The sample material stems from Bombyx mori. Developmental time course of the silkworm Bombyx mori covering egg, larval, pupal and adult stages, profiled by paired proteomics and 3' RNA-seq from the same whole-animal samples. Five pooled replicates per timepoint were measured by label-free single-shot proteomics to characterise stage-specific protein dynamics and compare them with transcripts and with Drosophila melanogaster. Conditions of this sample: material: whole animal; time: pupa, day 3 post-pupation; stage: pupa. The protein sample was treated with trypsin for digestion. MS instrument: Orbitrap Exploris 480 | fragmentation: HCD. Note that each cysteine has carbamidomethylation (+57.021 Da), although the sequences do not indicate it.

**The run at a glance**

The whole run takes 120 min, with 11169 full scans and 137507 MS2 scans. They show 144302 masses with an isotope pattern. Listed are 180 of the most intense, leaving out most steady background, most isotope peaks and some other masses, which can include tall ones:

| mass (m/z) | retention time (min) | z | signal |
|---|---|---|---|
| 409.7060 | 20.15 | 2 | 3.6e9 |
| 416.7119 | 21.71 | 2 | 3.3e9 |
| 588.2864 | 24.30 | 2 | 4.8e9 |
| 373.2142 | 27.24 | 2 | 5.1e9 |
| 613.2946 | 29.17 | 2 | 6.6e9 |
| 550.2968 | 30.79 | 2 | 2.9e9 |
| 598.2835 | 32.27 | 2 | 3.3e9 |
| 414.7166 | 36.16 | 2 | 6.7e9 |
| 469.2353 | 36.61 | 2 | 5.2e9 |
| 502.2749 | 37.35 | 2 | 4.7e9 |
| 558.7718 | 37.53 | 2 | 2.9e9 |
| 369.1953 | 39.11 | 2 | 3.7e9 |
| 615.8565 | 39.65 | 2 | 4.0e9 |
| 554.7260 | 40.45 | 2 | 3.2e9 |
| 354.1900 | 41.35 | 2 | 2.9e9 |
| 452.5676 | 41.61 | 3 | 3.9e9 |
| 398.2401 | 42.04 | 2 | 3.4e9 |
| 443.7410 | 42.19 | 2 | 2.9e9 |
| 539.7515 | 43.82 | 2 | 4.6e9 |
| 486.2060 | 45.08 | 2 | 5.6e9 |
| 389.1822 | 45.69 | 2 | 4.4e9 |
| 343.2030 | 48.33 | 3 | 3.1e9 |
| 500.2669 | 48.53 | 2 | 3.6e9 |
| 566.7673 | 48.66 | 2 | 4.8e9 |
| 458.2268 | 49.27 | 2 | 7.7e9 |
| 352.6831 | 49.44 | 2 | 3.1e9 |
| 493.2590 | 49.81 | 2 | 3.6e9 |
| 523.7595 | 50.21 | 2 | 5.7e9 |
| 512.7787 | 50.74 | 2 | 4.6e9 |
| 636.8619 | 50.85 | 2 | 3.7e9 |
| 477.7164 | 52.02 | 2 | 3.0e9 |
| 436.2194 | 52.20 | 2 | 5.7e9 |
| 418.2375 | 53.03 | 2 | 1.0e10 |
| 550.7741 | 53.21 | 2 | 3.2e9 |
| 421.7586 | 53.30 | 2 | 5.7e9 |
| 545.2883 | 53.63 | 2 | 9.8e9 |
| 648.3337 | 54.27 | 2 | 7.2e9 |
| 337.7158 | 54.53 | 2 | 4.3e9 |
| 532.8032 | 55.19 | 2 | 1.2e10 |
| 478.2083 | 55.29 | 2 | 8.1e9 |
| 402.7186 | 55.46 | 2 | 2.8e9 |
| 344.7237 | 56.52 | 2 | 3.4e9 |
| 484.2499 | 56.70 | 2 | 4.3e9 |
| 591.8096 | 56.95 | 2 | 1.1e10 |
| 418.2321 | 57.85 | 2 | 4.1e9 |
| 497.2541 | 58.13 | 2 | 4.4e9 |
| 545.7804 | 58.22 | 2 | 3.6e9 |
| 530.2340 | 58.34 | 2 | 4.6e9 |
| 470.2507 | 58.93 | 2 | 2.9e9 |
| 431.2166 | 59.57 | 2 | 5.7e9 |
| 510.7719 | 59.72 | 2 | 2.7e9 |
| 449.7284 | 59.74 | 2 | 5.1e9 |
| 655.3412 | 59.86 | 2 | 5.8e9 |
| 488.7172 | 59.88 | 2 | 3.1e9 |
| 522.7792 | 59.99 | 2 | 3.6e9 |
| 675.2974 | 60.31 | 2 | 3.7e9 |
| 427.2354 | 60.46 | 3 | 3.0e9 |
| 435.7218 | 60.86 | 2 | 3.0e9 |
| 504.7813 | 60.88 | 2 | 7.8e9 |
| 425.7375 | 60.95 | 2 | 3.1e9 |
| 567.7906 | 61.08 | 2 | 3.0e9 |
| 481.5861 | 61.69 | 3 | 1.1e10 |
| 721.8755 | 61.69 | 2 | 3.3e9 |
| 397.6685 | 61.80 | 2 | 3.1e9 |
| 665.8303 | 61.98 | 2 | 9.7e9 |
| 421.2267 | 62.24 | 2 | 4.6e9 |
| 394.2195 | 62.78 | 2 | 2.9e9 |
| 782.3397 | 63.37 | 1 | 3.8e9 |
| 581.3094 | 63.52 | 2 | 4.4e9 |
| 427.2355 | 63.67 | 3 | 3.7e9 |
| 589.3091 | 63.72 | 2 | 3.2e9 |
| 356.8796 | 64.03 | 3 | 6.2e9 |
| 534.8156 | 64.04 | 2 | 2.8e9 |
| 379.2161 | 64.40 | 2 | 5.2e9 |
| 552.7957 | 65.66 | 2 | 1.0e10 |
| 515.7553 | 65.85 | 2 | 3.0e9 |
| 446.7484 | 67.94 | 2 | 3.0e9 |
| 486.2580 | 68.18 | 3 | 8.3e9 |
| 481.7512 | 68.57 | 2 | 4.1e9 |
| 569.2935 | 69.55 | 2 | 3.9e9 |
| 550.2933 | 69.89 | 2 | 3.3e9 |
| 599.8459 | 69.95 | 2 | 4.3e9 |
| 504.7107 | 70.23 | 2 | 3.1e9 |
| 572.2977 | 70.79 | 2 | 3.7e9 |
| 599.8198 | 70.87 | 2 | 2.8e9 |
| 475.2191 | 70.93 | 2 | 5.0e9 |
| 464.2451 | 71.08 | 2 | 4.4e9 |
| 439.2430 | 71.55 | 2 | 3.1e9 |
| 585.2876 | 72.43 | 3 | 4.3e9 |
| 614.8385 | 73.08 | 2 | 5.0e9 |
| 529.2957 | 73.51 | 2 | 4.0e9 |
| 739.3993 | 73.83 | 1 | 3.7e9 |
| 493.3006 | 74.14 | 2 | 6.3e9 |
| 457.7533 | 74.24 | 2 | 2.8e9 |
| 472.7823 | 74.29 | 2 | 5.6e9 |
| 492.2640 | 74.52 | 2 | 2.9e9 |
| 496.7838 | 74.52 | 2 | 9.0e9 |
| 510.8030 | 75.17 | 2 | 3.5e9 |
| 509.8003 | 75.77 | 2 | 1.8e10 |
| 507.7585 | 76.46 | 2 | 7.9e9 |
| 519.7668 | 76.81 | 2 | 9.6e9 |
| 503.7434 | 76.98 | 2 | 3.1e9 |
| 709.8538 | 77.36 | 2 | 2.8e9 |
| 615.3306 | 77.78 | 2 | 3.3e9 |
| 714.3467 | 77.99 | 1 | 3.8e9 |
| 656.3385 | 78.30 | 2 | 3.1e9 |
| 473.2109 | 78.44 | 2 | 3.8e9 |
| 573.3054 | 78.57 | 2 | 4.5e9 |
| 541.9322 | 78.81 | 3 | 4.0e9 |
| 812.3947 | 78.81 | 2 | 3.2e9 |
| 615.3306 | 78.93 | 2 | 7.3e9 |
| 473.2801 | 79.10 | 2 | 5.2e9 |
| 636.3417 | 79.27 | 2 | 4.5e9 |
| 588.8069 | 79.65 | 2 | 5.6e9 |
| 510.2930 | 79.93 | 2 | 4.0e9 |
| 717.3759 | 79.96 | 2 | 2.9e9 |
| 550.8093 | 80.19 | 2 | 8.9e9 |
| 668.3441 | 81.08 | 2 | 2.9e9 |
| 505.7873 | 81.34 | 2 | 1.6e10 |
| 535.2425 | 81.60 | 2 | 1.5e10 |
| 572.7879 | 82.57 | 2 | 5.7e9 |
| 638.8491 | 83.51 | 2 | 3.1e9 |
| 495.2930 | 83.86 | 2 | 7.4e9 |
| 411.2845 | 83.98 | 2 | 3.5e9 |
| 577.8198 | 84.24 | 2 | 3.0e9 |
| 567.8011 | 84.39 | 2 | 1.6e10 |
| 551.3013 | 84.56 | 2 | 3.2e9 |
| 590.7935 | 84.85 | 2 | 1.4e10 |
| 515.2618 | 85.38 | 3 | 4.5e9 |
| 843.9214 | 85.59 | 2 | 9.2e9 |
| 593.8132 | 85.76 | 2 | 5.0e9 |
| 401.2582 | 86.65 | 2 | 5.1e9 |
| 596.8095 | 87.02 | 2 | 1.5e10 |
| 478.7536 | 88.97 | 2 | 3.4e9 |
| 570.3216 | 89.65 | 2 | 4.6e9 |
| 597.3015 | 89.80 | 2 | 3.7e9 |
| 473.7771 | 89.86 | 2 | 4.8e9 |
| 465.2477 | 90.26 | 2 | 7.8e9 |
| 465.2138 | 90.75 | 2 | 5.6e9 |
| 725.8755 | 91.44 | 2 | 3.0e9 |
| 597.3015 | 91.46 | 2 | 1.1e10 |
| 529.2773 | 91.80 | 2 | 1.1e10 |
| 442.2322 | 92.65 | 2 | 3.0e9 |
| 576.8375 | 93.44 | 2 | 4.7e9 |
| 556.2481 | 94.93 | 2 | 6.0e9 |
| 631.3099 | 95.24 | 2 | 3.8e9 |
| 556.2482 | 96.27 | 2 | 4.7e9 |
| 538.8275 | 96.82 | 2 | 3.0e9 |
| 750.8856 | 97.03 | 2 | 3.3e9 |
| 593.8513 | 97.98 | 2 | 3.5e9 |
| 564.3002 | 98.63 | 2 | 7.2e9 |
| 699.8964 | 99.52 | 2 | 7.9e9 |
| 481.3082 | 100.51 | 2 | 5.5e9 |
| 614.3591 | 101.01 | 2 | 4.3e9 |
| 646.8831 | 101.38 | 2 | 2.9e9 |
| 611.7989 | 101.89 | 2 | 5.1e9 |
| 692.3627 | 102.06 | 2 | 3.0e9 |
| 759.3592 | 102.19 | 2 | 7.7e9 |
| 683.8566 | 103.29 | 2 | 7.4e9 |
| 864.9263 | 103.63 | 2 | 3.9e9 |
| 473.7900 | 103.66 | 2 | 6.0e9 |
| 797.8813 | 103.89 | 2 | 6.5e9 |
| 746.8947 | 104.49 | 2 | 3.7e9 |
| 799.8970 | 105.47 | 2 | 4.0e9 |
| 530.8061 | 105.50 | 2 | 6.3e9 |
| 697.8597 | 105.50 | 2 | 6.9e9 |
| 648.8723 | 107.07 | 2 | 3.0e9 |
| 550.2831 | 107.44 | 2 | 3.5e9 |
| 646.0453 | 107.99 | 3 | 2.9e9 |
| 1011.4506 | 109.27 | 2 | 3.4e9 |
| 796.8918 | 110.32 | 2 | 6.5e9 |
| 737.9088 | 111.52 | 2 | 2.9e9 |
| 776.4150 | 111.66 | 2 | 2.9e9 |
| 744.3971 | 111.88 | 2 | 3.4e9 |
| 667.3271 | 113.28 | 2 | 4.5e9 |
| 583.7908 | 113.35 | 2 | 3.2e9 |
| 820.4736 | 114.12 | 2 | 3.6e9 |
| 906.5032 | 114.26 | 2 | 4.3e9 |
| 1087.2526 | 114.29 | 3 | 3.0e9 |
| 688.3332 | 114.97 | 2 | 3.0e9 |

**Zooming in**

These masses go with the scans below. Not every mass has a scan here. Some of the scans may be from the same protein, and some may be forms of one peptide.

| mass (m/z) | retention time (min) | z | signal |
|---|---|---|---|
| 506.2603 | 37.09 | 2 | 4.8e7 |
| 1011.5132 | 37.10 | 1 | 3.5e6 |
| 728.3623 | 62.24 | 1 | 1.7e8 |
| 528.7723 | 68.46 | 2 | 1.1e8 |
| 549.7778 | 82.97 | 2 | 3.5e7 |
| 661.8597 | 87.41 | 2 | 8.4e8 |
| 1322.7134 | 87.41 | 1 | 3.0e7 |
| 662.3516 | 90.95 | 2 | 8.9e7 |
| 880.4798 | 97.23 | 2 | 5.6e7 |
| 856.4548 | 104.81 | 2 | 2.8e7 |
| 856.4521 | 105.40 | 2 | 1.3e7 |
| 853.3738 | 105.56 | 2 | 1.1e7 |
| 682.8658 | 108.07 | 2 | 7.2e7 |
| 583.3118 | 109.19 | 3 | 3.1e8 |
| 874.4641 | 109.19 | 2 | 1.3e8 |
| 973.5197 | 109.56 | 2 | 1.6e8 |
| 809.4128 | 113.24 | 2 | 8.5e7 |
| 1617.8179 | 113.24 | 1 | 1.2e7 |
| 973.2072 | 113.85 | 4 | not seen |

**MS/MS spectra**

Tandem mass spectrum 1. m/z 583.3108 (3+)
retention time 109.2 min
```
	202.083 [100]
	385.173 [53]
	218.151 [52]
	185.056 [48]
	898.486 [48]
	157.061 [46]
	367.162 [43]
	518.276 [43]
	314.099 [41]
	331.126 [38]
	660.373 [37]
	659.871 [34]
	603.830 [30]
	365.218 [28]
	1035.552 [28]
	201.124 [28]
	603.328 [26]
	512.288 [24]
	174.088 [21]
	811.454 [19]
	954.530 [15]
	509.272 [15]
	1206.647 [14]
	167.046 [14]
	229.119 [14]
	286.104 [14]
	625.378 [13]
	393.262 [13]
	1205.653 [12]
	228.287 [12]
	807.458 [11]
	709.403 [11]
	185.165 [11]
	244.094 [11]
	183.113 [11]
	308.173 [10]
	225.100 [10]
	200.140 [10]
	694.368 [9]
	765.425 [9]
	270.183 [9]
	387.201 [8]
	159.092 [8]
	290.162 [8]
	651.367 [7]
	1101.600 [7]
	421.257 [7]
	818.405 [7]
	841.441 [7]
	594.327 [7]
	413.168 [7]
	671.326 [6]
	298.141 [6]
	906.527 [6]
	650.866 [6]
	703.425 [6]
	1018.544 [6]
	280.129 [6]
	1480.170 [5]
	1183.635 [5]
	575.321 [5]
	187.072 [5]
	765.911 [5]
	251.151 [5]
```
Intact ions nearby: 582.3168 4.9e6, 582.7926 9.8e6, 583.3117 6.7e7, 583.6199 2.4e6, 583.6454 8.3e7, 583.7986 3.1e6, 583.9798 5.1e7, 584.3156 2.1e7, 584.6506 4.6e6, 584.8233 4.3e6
Possible sequences: {"SNEVLGLHSWLFFAK": "99%"}
Fragment ions: imm W 159.092; a(2)+ 174.088; y(3)++ 183.113; b(2)-NH3+ 185.056; y(2)-H2O+ 200.140; y(2)-NH3+ 201.124; b(2)+ 202.083; y(2)+ 218.151; internal-HS 225.100; internal-EV 229.119; internal-NE 244.094; internal-LH 251.151; internal-VLG 270.183; internal-GLH 308.173; b(3)-NH3+ 314.099; b(3)+ 331.126; y(3)+ 365.218; internal-SWL 387.201; b(4)-NH3+ 413.168; internal-LGLH 421.257; y(8)-H2O++ 509.272; y(4)+ 512.288; y(8)++ 518.276; y(10)-H2O++ 594.327; y(10)++ 603.328; y(10)++ iso1 603.830; y(5)+ 625.378; y(11)-H2O++ 650.866; y(11)-H2O++ iso1 651.367; y(11)++ 659.871; y(11)++ iso1 660.373; y(12)++ 709.403; y(6)+ 811.454; y(7)+ 898.486; y(8)+ 1035.552; y(10)+ 1205.653; y(10)+ iso1 1206.647

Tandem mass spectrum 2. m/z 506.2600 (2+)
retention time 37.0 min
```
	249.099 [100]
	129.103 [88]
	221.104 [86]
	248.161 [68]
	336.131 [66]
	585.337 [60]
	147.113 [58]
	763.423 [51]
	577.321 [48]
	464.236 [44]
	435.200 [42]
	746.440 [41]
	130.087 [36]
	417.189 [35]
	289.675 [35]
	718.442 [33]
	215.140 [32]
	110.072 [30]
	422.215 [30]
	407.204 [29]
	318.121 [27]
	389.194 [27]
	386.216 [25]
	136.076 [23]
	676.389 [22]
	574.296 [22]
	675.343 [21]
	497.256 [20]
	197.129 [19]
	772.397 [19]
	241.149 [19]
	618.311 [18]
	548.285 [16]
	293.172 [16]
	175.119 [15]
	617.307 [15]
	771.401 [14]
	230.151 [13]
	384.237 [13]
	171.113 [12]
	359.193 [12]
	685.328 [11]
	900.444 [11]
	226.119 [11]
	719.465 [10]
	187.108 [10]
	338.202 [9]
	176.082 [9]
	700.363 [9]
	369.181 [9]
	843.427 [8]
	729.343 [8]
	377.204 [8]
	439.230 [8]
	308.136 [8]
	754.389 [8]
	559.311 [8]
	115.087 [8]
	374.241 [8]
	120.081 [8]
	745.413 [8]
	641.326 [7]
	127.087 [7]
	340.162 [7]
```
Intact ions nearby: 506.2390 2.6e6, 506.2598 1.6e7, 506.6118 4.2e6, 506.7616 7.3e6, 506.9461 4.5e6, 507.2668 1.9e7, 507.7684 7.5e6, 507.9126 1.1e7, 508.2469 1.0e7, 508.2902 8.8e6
Possible sequences: {"[-17.0265]-QHSVLSETK": "99%"}
Fragment ions: imm H 110.072; y(1)-H2O+ 129.103; y(1)-NH3+ 130.087; y(1)+ 147.113; internal-SV 187.108; a(2)+ 221.104; y(2)-H2O+ 230.151; y(2)+ 248.161; b(2)+ 249.099; a(3)+ 308.136; b(3)-H2O+ 318.121; b(3)+ 336.131; y(3)-H2O+ 359.193; y(3)+ 377.204; a(4)+ 407.204; b(4)-H2O+ 417.189; b(4)+ 435.200; y(4)+ 464.236; p-H2O++ 497.256; b(5)+ 548.285; y(5)-H2O+ 559.311; y(5)+ 577.321; b(6)-H2O+ 617.307; y(6)+ 676.389; y(7)-H2O+ 745.413; y(7)+ 763.423

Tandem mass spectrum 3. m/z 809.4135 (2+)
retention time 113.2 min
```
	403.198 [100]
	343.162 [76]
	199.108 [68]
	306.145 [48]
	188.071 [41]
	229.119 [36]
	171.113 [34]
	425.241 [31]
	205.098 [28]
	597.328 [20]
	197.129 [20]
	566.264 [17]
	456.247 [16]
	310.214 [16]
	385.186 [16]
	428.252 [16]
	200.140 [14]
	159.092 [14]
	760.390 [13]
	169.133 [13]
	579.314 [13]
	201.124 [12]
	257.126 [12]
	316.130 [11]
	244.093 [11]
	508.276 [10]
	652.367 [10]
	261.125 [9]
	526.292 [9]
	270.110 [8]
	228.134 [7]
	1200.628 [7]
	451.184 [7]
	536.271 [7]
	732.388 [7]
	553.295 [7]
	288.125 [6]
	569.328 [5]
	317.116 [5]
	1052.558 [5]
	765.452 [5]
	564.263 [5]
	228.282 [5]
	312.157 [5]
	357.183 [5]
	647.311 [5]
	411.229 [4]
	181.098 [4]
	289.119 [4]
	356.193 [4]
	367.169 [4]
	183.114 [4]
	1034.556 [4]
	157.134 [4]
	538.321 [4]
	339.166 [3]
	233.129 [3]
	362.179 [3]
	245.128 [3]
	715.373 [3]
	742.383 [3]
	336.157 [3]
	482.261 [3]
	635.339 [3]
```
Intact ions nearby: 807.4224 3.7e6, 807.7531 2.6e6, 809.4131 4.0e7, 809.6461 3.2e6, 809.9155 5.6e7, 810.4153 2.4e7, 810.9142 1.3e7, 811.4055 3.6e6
Possible sequences: {"VENLPVIDTAYPTW": "99%"}
Fragment ions: imm W 159.092; internal-PV-CO 169.133; internal-PT-CO 171.113; internal-PT-H2O 181.098; internal-PV 197.129; internal-PT 199.108; internal-NL-CO 200.140; a(2)+ 201.124; y(1)+ 205.098; internal-NL 228.134; b(2)+ 229.119; internal-YP-CO 233.129; internal-EN 244.093; internal-YP 261.125; y(2)+ 306.145; internal-LPV 310.214; internal-TAY 336.157; b(3)+ 343.162; y(3)-H2O+ 385.186; y(3)+ 403.198; internal-PVID 425.241; a(4)+ 428.252; internal-DTAY 451.184; b(4)+ 456.247; b(5)-NH3+ 536.271; b(5)+ 553.295; y(4)+ 566.264; internal-PVIDTA 597.328; b(6)-NH3+ 635.339; b(6)+ 652.367; b(7)+ 765.452; b(10)-H2O+ 1034.556; b(10)+ 1052.558

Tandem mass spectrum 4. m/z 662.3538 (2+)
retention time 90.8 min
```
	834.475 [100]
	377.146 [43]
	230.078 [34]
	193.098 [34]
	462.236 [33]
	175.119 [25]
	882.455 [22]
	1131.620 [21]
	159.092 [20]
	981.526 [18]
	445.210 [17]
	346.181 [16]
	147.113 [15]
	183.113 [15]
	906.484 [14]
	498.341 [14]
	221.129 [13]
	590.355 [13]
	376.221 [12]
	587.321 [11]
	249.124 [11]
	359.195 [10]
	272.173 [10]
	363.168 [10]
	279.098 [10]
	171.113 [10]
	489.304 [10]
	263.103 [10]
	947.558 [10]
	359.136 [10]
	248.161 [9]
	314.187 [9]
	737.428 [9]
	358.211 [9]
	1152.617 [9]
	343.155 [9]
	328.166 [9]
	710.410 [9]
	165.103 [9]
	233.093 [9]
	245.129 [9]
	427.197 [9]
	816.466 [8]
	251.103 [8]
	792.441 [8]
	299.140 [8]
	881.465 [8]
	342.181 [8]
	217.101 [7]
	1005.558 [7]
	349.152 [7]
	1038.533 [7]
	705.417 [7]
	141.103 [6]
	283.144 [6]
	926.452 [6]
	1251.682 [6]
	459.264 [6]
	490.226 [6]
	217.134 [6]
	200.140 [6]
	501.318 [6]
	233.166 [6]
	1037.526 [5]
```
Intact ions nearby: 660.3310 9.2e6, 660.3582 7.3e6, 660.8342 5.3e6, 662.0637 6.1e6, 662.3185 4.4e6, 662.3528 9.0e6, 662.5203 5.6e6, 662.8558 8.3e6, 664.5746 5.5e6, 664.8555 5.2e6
Possible sequences: {"FN[+0.9840]NIPFTIQTK": "98%"}
Fragment ions: y(1)+ 147.113; y(2)+ 248.161; b(2)+ 263.103; a(3)+ 349.152; y(3)-H2O+ 358.211; b(3)-H2O+ 359.136; y(3)-NH3+ 359.195; y(3)+ 376.221; b(3)+ 377.146; internal-IPFT 459.264; y(4)+ 489.304; internal-PFTIQ 587.321; y(5)+ 590.355; y(6)+ 737.428; y(7)-H2O+ 816.466; y(7)+ 834.475; y(8)+ 947.558

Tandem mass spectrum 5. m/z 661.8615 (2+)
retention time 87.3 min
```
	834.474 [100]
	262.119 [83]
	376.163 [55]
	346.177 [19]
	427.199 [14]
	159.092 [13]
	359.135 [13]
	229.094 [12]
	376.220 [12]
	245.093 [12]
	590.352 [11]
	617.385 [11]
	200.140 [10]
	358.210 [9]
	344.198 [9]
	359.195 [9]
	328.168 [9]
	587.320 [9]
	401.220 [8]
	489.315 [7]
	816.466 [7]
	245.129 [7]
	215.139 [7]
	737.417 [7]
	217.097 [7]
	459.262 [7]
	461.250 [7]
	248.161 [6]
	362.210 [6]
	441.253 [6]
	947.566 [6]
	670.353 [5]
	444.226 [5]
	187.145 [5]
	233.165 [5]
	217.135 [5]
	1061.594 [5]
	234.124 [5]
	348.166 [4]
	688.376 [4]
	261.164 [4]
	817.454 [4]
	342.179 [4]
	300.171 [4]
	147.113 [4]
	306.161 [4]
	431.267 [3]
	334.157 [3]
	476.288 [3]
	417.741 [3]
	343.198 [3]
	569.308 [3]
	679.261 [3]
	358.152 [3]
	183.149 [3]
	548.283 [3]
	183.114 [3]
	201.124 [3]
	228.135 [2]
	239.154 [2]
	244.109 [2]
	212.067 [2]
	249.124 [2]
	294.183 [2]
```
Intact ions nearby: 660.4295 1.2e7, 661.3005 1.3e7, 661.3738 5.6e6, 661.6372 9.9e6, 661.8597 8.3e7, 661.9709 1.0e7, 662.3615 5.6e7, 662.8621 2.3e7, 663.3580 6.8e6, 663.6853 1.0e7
Compared with scan 4, the neutral mass is about 0.98 Da lighter. Recurring here: scan 4's y(1)+, y(2)+, y(3)+, y(5)+, y(6)+, y(7)+ and y(8)+. Moved by the same mass: that scan's b(2)+ to 262.119, b(3)+ to 376.163.
Possible sequences: {"FNNIPFTIQTK": "99%"}
Fragment ions: y(1)+ 147.113; internal-TI-CO 187.145; internal-NI-CO 200.140; internal-TI 215.139; internal-PF-CO 217.135; internal-NI 228.135; internal-NN 229.094; a(2)+ 234.124; b(2)-H2O+ 244.109; b(2)-NH3+ 245.093; internal-PF 245.129; y(2)+ 248.161; internal-FT 249.124; b(2)+ 262.119; internal-PFT-H2O 328.168; internal-NNI 342.179; internal-TIQ 343.198; internal-FTI-H2O 344.198; internal-PFT 346.177; a(3)+ 348.166; b(3)-H2O+ 358.152; y(3)-H2O+ 358.210; b(3)-NH3+ 359.135; y(3)-NH3+ 359.195; internal-FTI 362.210; b(3)+ 376.163; y(3)+ 376.220; y(7)++ 417.741; internal-IPFT 459.262; internal-PFTIQ 587.320; y(5)+ 590.352; y(6)+ 737.417; y(7)-H2O+ 816.466; y(7)-NH3+ 817.454; y(7)+ 834.474; y(8)+ 947.566; y(9)+ 1061.594

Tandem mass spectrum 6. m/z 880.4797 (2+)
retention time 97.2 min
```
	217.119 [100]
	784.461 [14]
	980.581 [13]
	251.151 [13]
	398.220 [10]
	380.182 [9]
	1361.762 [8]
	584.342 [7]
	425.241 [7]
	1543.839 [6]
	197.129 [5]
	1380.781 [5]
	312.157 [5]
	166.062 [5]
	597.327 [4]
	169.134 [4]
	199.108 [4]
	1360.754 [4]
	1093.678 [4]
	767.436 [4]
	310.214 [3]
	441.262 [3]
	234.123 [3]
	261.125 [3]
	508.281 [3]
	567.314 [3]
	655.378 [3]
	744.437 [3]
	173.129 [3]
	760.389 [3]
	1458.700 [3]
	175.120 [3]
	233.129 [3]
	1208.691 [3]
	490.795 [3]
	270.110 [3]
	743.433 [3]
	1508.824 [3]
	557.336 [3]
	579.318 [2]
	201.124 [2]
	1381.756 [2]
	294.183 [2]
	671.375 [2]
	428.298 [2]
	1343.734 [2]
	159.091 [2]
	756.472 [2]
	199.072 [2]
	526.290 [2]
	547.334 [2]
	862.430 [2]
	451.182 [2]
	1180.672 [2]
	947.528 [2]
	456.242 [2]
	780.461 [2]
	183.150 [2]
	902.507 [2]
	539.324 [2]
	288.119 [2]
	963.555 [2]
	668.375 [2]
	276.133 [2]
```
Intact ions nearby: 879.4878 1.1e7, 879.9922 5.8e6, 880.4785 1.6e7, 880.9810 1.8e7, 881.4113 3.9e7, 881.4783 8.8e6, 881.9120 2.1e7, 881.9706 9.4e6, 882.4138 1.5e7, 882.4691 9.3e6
Possible sequences: {"SIKVENLPVIDTAYPT": "99%"}
Fragment ions: internal-PV-CO 169.134; a(2)+ 173.129; internal-PV 197.129; y(2)-H2O+ 199.108; b(2)+ 201.124; y(2)+ 217.119; internal-YP-CO 233.129; internal-YP 261.125; internal-DTA-H2O 270.110; internal-DTA 288.119; internal-LPV 310.214; y(3)+ 380.182; internal-PVID 425.241; b(8)++ 441.262; internal-DTAY 451.182; b(9)++ 490.795; internal-PVIDT 526.290; b(5)-H2O+ 539.324; b(10)++ 547.334; b(5)+ 557.336; internal-PVIDTA 597.327; b(12)++ 655.378; b(6)+ 671.375; b(7)-NH3+ 767.436; b(7)+ 784.461; b(9)-NH3+ 963.555; b(9)+ 980.581; b(10)+ 1093.678; b(11)+ 1208.691; b(13)+ 1380.781; b(14)+ 1543.839

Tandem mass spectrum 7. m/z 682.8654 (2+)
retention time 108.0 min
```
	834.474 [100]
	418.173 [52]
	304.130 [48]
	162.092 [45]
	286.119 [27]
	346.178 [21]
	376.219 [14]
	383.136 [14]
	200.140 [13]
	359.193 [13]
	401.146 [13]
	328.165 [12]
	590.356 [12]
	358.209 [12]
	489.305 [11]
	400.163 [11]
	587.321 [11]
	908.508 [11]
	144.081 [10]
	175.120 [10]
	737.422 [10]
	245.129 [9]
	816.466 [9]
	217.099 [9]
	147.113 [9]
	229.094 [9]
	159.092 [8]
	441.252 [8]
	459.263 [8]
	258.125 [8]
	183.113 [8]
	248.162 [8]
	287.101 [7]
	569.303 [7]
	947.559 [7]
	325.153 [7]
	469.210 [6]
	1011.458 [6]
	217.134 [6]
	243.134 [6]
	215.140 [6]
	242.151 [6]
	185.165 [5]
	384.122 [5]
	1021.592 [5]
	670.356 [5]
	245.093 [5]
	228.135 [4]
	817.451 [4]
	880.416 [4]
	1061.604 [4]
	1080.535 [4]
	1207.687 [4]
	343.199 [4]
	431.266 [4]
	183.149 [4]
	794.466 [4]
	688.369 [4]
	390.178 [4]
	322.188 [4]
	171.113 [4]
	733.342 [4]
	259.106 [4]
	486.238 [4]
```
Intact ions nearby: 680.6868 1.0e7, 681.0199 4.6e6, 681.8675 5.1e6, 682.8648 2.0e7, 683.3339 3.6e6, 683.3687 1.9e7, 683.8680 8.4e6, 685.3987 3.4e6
Against scan 5, the neutral mass is about 42.01 Da heavier. Shared peaks include that scan's y(1)+, y(2)+, y(3)+, y(5)+, y(6)+, y(7)+, y(8)+ and y(9)+. Moved by the same mass: scan 5's b(2)+ to 304.130, b(3)+ to 418.173.
Possible sequences: {"[+42.0106]-FNNIPFTIQTK": "80%"}
Fragment ions: y(1)+ 147.113; a(1)+ 162.092; internal-NI-CO 200.140; internal-TI 215.140; internal-PF-CO 217.134; internal-NI 228.135; internal-NN 229.094; internal-IQ 242.151; internal-PF 245.129; y(2)+ 248.162; b(2)-H2O+ 286.119; b(2)-NH3+ 287.101; b(2)+ 304.130; internal-PFT-H2O 328.165; internal-TIQ 343.199; internal-PFT 346.178; y(3)-H2O+ 358.209; y(3)-NH3+ 359.193; y(3)+ 376.219; a(3)+ 390.178; b(3)-H2O+ 400.163; b(3)-NH3+ 401.146; b(3)+ 418.173; internal-IPFT 459.263; y(4)+ 489.305; internal-PFTIQ 587.321; y(5)+ 590.356; internal-PFTIQT 688.369; y(6)+ 737.422; y(7)-H2O+ 816.466; y(7)-NH3+ 817.451; y(7)+ 834.474; y(8)+ 947.559; y(9)+ 1061.604

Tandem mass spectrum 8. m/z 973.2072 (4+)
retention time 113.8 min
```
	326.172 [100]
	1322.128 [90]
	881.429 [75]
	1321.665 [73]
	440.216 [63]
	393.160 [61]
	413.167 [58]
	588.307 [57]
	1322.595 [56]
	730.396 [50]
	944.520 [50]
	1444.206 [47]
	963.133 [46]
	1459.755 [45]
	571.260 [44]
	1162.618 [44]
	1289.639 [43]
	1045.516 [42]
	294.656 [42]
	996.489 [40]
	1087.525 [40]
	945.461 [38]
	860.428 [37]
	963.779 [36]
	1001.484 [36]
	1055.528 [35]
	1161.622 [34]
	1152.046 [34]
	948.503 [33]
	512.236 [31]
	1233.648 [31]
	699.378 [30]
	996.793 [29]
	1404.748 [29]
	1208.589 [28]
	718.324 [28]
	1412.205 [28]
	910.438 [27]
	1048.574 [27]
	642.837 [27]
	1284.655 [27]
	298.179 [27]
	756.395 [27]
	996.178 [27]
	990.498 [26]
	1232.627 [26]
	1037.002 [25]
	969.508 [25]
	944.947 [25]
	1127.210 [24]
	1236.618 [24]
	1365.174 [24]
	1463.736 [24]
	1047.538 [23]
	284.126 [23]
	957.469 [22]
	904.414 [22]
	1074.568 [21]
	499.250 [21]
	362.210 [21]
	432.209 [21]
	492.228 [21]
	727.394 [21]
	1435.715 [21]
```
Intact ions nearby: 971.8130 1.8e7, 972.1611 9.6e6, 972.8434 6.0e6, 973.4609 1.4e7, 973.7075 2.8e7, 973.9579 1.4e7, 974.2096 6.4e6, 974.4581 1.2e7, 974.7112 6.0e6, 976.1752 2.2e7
Possible sequences: {"DAPEVNMFVGTSPELETALYTLCFM[+15.9949]TRPDRPCR": "90%"}
Fragment ions: b(3)+ 284.126; y(4)++ 294.656; internal-PEV 326.172; internal-NMF 393.160; b(4)+ 413.167; y(3)+ 432.209; internal-PEVN 440.216; internal-VNMF 492.228; b(5)+ 512.236; internal-PEVNM 571.260; y(4)+ 588.307; internal-PEVNMF 718.324; y(21)+++ 881.429; y(22)+++ 910.438; y(14)++ 944.947; y(24)+++ 963.133; y(15)++ 1001.484; y(16)++ 1037.002; y(17)-CH4SO++ 1055.528; y(17)++ 1087.525; y(18)++ 1152.046; y(19)++ 1208.589

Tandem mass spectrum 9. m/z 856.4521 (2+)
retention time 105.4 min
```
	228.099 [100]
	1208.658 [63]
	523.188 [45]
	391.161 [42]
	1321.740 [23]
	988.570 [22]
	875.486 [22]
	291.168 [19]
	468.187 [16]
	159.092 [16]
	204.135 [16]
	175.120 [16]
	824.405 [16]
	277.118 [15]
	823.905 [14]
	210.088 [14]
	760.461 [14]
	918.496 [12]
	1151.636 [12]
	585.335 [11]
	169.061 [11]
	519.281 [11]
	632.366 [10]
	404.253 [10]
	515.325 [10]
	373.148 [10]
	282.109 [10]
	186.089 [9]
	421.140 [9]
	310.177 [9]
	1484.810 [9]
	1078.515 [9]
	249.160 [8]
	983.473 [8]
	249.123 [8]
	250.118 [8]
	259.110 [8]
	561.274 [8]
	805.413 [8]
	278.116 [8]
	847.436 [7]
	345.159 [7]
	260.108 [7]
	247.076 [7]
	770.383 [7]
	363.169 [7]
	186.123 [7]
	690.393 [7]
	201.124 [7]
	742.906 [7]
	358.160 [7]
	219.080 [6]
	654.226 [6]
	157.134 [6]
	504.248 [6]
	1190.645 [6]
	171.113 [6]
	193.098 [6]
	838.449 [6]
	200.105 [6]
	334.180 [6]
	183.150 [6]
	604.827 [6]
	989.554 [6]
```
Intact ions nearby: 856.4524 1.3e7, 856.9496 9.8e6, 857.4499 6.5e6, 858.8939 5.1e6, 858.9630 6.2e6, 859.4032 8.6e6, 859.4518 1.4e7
Possible sequences: {"[+42.0106]-ANYLGYIDKLDLSGK": "85%"}
Fragment ions: internal-LG 171.113; y(2)-H2O+ 186.123; a(2)+ 200.105; internal-LS 201.124; y(2)+ 204.135; b(2)-H2O+ 210.088; b(2)+ 228.099; internal-NY-CO 250.118; internal-NY 278.116; y(3)+ 291.168; internal-YLG 334.180; a(3)+ 363.169; b(3)-H2O+ 373.148; b(3)+ 391.161; y(4)+ 404.253; b(4)+ 504.248; y(5)+ 519.281; b(5)+ 561.274; y(11)++ 604.827; y(6)+ 632.366; y(13)++ 742.906; y(7)+ 760.461; y(8)+ 875.486; y(9)+ 988.570; y(10)+ 1151.636; y(11)-H2O+ 1190.645; y(11)+ 1208.658; y(12)+ 1321.740; y(13)+ 1484.810

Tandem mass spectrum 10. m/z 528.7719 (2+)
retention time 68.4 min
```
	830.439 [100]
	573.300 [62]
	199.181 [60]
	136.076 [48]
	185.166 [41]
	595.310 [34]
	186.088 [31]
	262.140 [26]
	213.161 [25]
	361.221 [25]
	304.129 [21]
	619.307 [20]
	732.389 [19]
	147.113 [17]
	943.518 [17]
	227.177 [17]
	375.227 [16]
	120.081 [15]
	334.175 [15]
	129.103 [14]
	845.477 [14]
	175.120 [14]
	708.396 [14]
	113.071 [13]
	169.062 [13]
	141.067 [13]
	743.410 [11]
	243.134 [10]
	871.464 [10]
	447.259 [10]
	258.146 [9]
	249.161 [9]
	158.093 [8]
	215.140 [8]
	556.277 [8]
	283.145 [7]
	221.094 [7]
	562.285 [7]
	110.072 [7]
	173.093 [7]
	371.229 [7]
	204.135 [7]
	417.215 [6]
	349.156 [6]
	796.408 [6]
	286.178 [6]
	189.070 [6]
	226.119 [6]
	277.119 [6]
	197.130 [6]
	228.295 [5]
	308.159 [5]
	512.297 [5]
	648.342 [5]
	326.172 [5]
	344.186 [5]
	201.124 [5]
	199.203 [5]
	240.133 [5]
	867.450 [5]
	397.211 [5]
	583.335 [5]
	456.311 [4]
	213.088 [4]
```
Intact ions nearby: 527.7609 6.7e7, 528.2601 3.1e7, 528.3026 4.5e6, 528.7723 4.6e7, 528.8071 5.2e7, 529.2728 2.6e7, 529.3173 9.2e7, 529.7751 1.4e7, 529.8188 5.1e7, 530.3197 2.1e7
Possible sequences: {"ANYLGYIDK": "99%"}
Fragment ions: y(1)-H2O+ 129.103; imm Y 136.076; y(1)+ 147.113; a(2)+ 158.093; b(2)-NH3+ 169.062; b(2)+ 186.088; y(2)+ 262.140; internal-YLG 334.175; b(3)+ 349.156; y(3)+ 375.227; internal-LGYI 447.259; y(5)+ 595.310; y(6)+ 708.396; y(7)+ 871.464
Likely co-fragmented peptide: ILSGIPDSVR (2+, m/z 528.81): y(1)+ 175.120; b(2)+ 227.177; y(3)+ 361.221; b(4)+ 371.229; y(5)+ 573.300; y(7)+ 743.410; y(8)+ 830.439; y(9)+ 943.518

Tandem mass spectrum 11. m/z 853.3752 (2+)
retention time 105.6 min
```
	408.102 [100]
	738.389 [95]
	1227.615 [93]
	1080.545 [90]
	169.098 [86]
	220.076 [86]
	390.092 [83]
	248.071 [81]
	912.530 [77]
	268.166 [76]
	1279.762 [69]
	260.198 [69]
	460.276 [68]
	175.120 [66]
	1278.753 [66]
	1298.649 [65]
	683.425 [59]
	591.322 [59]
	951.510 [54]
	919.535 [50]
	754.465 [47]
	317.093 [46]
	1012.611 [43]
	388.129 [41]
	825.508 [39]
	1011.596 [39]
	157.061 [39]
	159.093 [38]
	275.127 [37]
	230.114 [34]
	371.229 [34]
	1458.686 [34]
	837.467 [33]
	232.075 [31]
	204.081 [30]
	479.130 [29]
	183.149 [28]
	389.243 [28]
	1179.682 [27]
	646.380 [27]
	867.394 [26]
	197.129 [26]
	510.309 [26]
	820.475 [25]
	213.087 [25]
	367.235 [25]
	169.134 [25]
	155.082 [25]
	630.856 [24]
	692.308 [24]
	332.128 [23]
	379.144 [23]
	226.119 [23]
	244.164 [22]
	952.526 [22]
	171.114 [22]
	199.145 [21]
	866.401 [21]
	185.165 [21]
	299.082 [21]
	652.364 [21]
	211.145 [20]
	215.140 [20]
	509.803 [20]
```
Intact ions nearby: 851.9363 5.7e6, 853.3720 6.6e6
Possible sequences: {"CSCAFENVFMAELK": "99%"}
Fragment ions: internal-CA-CO 204.081; a(2)+ 220.076; internal-CA 232.075; b(2)+ 248.071; y(2)+ 260.198; internal-MAE 332.128; y(3)-H2O+ 371.229; internal-CAF 379.144; y(3)+ 389.243; b(3)-H2O+ 390.092; b(3)+ 408.102; y(4)+ 460.276; y(5)+ 591.322; y(6)+ 738.389; y(7)+ 837.467; y(8)+ 951.510; y(9)+ 1080.545; y(10)+ 1227.615; y(11)+ 1298.649; y(12)+ 1458.686

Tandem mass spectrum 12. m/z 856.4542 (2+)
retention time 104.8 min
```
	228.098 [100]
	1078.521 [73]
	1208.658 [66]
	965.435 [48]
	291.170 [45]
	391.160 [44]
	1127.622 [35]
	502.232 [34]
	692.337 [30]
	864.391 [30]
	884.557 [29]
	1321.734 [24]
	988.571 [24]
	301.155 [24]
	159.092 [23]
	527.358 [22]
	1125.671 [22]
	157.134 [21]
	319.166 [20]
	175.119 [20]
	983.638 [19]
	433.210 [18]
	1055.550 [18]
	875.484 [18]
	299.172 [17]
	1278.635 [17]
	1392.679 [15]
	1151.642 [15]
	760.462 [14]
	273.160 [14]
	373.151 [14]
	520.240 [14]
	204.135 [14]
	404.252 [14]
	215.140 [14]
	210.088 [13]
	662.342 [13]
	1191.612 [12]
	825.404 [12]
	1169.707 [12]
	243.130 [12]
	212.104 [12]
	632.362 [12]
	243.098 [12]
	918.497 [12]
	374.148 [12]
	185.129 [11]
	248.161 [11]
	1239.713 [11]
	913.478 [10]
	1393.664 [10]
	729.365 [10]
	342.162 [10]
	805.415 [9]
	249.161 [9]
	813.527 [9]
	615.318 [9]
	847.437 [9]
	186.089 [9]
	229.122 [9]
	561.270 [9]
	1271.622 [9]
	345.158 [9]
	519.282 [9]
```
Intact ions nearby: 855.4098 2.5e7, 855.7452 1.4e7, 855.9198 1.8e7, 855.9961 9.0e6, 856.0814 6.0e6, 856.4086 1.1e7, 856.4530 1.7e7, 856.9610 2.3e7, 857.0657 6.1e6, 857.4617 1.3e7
The same precursor as scan 9. Shared peaks include scan 9's y(5)+, y(6)+, y(7)+, y(8)+, y(9)+, y(10)+, y(11)+ and y(12)+.
Possible sequences: {"[+42.0106]-ANYLGYIDKLDLSGK": "85%"}
Fragment ions: y(2)+ 204.135; b(2)-H2O+ 210.088; b(2)+ 228.098; y(3)-H2O+ 273.160; y(3)+ 291.170; b(3)-H2O+ 373.151; b(3)+ 391.160; y(4)+ 404.252; y(5)+ 519.282; b(5)+ 561.270; y(6)+ 632.362; y(7)+ 760.462; p-H2O++ 847.437; y(8)+ 875.484; y(9)+ 988.571; y(10)+ 1151.642; y(11)-NH3+ 1191.612; y(11)+ 1208.658; y(12)+ 1321.734

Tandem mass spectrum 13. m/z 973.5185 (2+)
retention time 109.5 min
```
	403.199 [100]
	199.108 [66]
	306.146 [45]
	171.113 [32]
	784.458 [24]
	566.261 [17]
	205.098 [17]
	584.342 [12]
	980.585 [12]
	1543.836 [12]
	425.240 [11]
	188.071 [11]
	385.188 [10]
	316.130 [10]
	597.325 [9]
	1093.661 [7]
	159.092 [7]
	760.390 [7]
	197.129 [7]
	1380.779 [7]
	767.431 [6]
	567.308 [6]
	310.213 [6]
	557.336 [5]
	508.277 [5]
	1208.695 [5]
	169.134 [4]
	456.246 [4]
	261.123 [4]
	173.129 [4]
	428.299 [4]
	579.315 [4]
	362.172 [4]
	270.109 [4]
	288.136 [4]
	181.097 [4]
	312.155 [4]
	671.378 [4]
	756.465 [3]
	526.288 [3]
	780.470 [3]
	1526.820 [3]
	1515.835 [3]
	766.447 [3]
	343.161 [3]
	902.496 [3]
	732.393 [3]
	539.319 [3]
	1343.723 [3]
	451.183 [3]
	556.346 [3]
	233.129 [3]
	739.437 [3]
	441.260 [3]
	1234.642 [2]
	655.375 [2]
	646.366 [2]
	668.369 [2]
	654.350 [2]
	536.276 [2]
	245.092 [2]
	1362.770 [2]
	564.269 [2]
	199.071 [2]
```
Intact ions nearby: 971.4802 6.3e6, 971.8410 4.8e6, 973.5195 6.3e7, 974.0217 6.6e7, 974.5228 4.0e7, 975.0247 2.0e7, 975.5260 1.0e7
Relative to scan 6, this peptide measures about 186.08 Da heavier. Recurring here: scan 6's b(7)+, b(8)++, b(9)+, b(10)+, b(11)+, b(12)++, b(13)+ and b(14)+. Moved by the same mass: scan 6's y(2)+ to 403.199 (y(3)+ here), y(3)+ to 566.261 (y(4)+ here).
Possible sequences: {"SIKVENLPVIDTAYPTW": "99%"}
Fragment ions: imm W 159.092; internal-PV-CO 169.134; internal-PT-CO 171.113; a(2)+ 173.129; internal-PT-H2O 181.097; internal-PV 197.129; internal-PT 199.108; y(1)+ 205.098; internal-YP-CO 233.129; internal-YP 261.123; y(2)-H2O+ 288.136; y(2)+ 306.146; internal-LPV 310.213; internal-VEN 343.161; internal-YPT 362.172; y(3)-H2O+ 385.188; y(3)+ 403.199; internal-PVID 425.240; b(8)++ 441.260; internal-DTAY 451.183; internal-VENL 456.246; internal-PVIDT 526.288; b(5)-H2O+ 539.319; b(5)+ 557.336; y(4)+ 566.261; internal-PVIDTA 597.325; b(12)-H2O++ 646.366; b(6)-NH3+ 654.350; b(12)++ 655.375; b(6)+ 671.378; a(7)+ 756.465; b(7)-H2O+ 766.447; b(7)-NH3+ 767.431; b(7)+ 784.458; b(9)+ 980.585; b(10)+ 1093.661; b(11)+ 1208.695; b(13)-H2O+ 1362.770; b(13)+ 1380.779; b(14)-NH3+ 1526.820; b(14)+ 1543.836

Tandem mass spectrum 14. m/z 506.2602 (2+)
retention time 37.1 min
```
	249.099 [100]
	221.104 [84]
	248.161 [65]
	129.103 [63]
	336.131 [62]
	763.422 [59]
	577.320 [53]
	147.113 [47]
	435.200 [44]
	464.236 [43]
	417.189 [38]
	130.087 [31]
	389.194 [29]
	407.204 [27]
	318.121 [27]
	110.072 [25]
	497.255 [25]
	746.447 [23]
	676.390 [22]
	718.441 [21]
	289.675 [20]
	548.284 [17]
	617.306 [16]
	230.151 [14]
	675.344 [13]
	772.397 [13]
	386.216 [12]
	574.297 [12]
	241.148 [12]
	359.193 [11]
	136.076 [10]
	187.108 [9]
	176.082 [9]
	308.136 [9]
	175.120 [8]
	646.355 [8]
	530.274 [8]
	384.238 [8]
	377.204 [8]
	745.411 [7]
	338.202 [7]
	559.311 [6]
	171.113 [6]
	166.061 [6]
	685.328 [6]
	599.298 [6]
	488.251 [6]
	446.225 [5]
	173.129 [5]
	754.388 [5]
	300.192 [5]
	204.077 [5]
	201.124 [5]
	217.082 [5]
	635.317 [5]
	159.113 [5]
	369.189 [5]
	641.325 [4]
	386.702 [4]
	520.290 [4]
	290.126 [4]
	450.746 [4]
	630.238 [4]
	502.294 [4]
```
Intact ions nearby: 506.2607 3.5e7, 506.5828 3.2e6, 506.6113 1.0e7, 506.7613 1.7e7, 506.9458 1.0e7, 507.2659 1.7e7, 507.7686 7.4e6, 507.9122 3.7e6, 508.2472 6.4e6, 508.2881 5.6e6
Same precursor as scan 2 and at about the same time. Recurring here: that scan's b(5)+, y(1)+, y(2)+, y(3)+, y(4)+, y(5)+, y(6)+ and y(7)+.
Possible sequences: {"[-17.0265]-QHSVLSETK": "99%"}
Fragment ions: imm H 110.072; y(1)-H2O+ 129.103; y(1)-NH3+ 130.087; y(1)+ 147.113; internal-SV-CO 159.113; internal-LS-CO 173.129; internal-SV 187.108; internal-LS 201.124; internal-SE 217.082; a(2)+ 221.104; y(2)-H2O+ 230.151; y(2)+ 248.161; b(2)+ 249.099; internal-SVL 300.192; a(3)+ 308.136; b(3)-H2O+ 318.121; b(3)+ 336.131; y(3)-H2O+ 359.193; y(3)+ 377.204; a(4)+ 407.204; b(4)-H2O+ 417.189; b(4)+ 435.200; y(4)-H2O+ 446.225; y(8)++ 450.746; y(4)+ 464.236; p-H2O++ 497.255; a(5)+ 520.290; b(5)-H2O+ 530.274; b(5)+ 548.284; y(5)-H2O+ 559.311; y(5)+ 577.320; b(6)-H2O+ 617.306; b(6)+ 635.317; y(6)+ 676.390; y(7)-H2O+ 745.411; y(7)+ 763.422

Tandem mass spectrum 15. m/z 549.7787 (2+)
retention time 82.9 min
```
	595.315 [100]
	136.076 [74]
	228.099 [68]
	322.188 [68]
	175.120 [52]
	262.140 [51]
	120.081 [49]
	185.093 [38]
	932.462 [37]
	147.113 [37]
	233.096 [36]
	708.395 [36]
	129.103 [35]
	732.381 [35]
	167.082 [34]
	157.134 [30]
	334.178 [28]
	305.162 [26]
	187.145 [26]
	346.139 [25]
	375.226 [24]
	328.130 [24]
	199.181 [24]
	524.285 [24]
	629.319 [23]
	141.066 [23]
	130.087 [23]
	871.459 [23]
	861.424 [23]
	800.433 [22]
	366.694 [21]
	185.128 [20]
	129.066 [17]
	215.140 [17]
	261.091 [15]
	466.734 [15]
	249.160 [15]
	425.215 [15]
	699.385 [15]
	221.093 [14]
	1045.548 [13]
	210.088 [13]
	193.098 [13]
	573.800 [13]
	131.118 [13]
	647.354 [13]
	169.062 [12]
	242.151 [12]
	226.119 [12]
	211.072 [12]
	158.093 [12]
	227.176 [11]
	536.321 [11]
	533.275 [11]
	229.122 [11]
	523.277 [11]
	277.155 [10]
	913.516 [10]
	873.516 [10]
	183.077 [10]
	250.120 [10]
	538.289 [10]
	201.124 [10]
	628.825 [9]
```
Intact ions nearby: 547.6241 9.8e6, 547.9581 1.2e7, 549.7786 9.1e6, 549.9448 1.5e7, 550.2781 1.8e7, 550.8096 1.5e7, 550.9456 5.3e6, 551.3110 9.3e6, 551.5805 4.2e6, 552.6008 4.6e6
Relative to scan 10, this peptide measures about 42.01 Da heavier. Shared peaks include scan 10's y(1)+, y(2)+, y(3)+, y(5)+, y(6)+ and y(7)+. Moved by the same mass: scan 10's b(2)+ to 228.099.
Possible sequences: {"[+42.0106]-ANYLGYIDK": "80%"}
Fragment ions: y(1)-H2O+ 129.103; y(1)-NH3+ 130.087; imm Y 136.076; y(1)+ 147.113; b(2)-H2O+ 210.088; b(2)-NH3+ 211.072; b(2)+ 228.099; y(2)+ 262.140; internal-YLG 334.178; y(3)+ 375.226; y(4)+ 538.289; y(5)+ 595.315; y(6)+ 708.395; y(7)+ 871.459

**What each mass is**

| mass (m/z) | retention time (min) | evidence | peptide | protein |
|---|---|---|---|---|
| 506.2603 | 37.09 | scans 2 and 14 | [-17.0265]-QHSVLSETK | EndoU domain-containing protein (A0A8R2APU2) |
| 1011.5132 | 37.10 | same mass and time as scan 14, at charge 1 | [-17.0265]-QHSVLSETK | EndoU domain-containing protein (A0A8R2APU2) |
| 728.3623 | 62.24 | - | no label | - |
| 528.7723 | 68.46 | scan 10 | ANYLGYIDK | EndoU domain-containing protein (A0A8R2APU2) |
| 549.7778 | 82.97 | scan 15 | [+42.0106]-ANYLGYIDK (uncertain) | EndoU domain-containing protein (A0A8R2APU2), if the peptide is right |
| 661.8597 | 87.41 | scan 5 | FNNIPFTIQTK | EndoU domain-containing protein (A0A8R2APU2) |
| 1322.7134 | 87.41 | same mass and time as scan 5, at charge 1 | FNNIPFTIQTK | EndoU domain-containing protein (A0A8R2APU2) |
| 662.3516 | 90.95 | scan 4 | FN[+0.9840]NIPFTIQTK | EndoU domain-containing protein (A0A8R2APU2) |
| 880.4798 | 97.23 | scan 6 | SIKVENLPVIDTAYPT | EndoU domain-containing protein (A0A8R2APU2) |
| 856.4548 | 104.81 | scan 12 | [+42.0106]-ANYLGYIDKLDLSGK | EndoU domain-containing protein (A0A8R2APU2) |
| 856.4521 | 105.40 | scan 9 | [+42.0106]-ANYLGYIDKLDLSGK | EndoU domain-containing protein (A0A8R2APU2) |
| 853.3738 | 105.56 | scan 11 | CSCAFENVFMAELK | EndoU domain-containing protein (A0A8R2APU2) |
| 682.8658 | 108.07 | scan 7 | [+42.0106]-FNNIPFTIQTK (uncertain) | EndoU domain-containing protein (A0A8R2APU2), if the peptide is right |
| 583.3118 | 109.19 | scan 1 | SNEVLGLHSWLFFAK | EndoU domain-containing protein (A0A8R2APU2) |
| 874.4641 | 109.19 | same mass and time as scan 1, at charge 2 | SNEVLGLHSWLFFAK | EndoU domain-containing protein (A0A8R2APU2) |
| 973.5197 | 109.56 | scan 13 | SIKVENLPVIDTAYPTW | EndoU domain-containing protein (A0A8R2APU2) |
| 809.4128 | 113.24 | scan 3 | VENLPVIDTAYPTW | EndoU domain-containing protein (A0A8R2APU2) |
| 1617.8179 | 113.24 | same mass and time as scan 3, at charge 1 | VENLPVIDTAYPTW | EndoU domain-containing protein (A0A8R2APU2) |
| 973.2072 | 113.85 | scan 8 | DAPEVNMFVGTSPELETALYTLCFM[+15.9949]TRPDRPCR | EndoU domain-containing protein (A0A8R2APU2) |

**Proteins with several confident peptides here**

- Scans 1, 2, 3, 4, 5, 6, 8, 9, 10, 11, 12, 13 and 14: 10 peptides of EndoU domain-containing protein (101740108, A0A8R2APU2). These scans cover residues 223-251, 258-272, 278-319 and 322-349 of its 349 residues. Scans 7 and 15 may belong here too.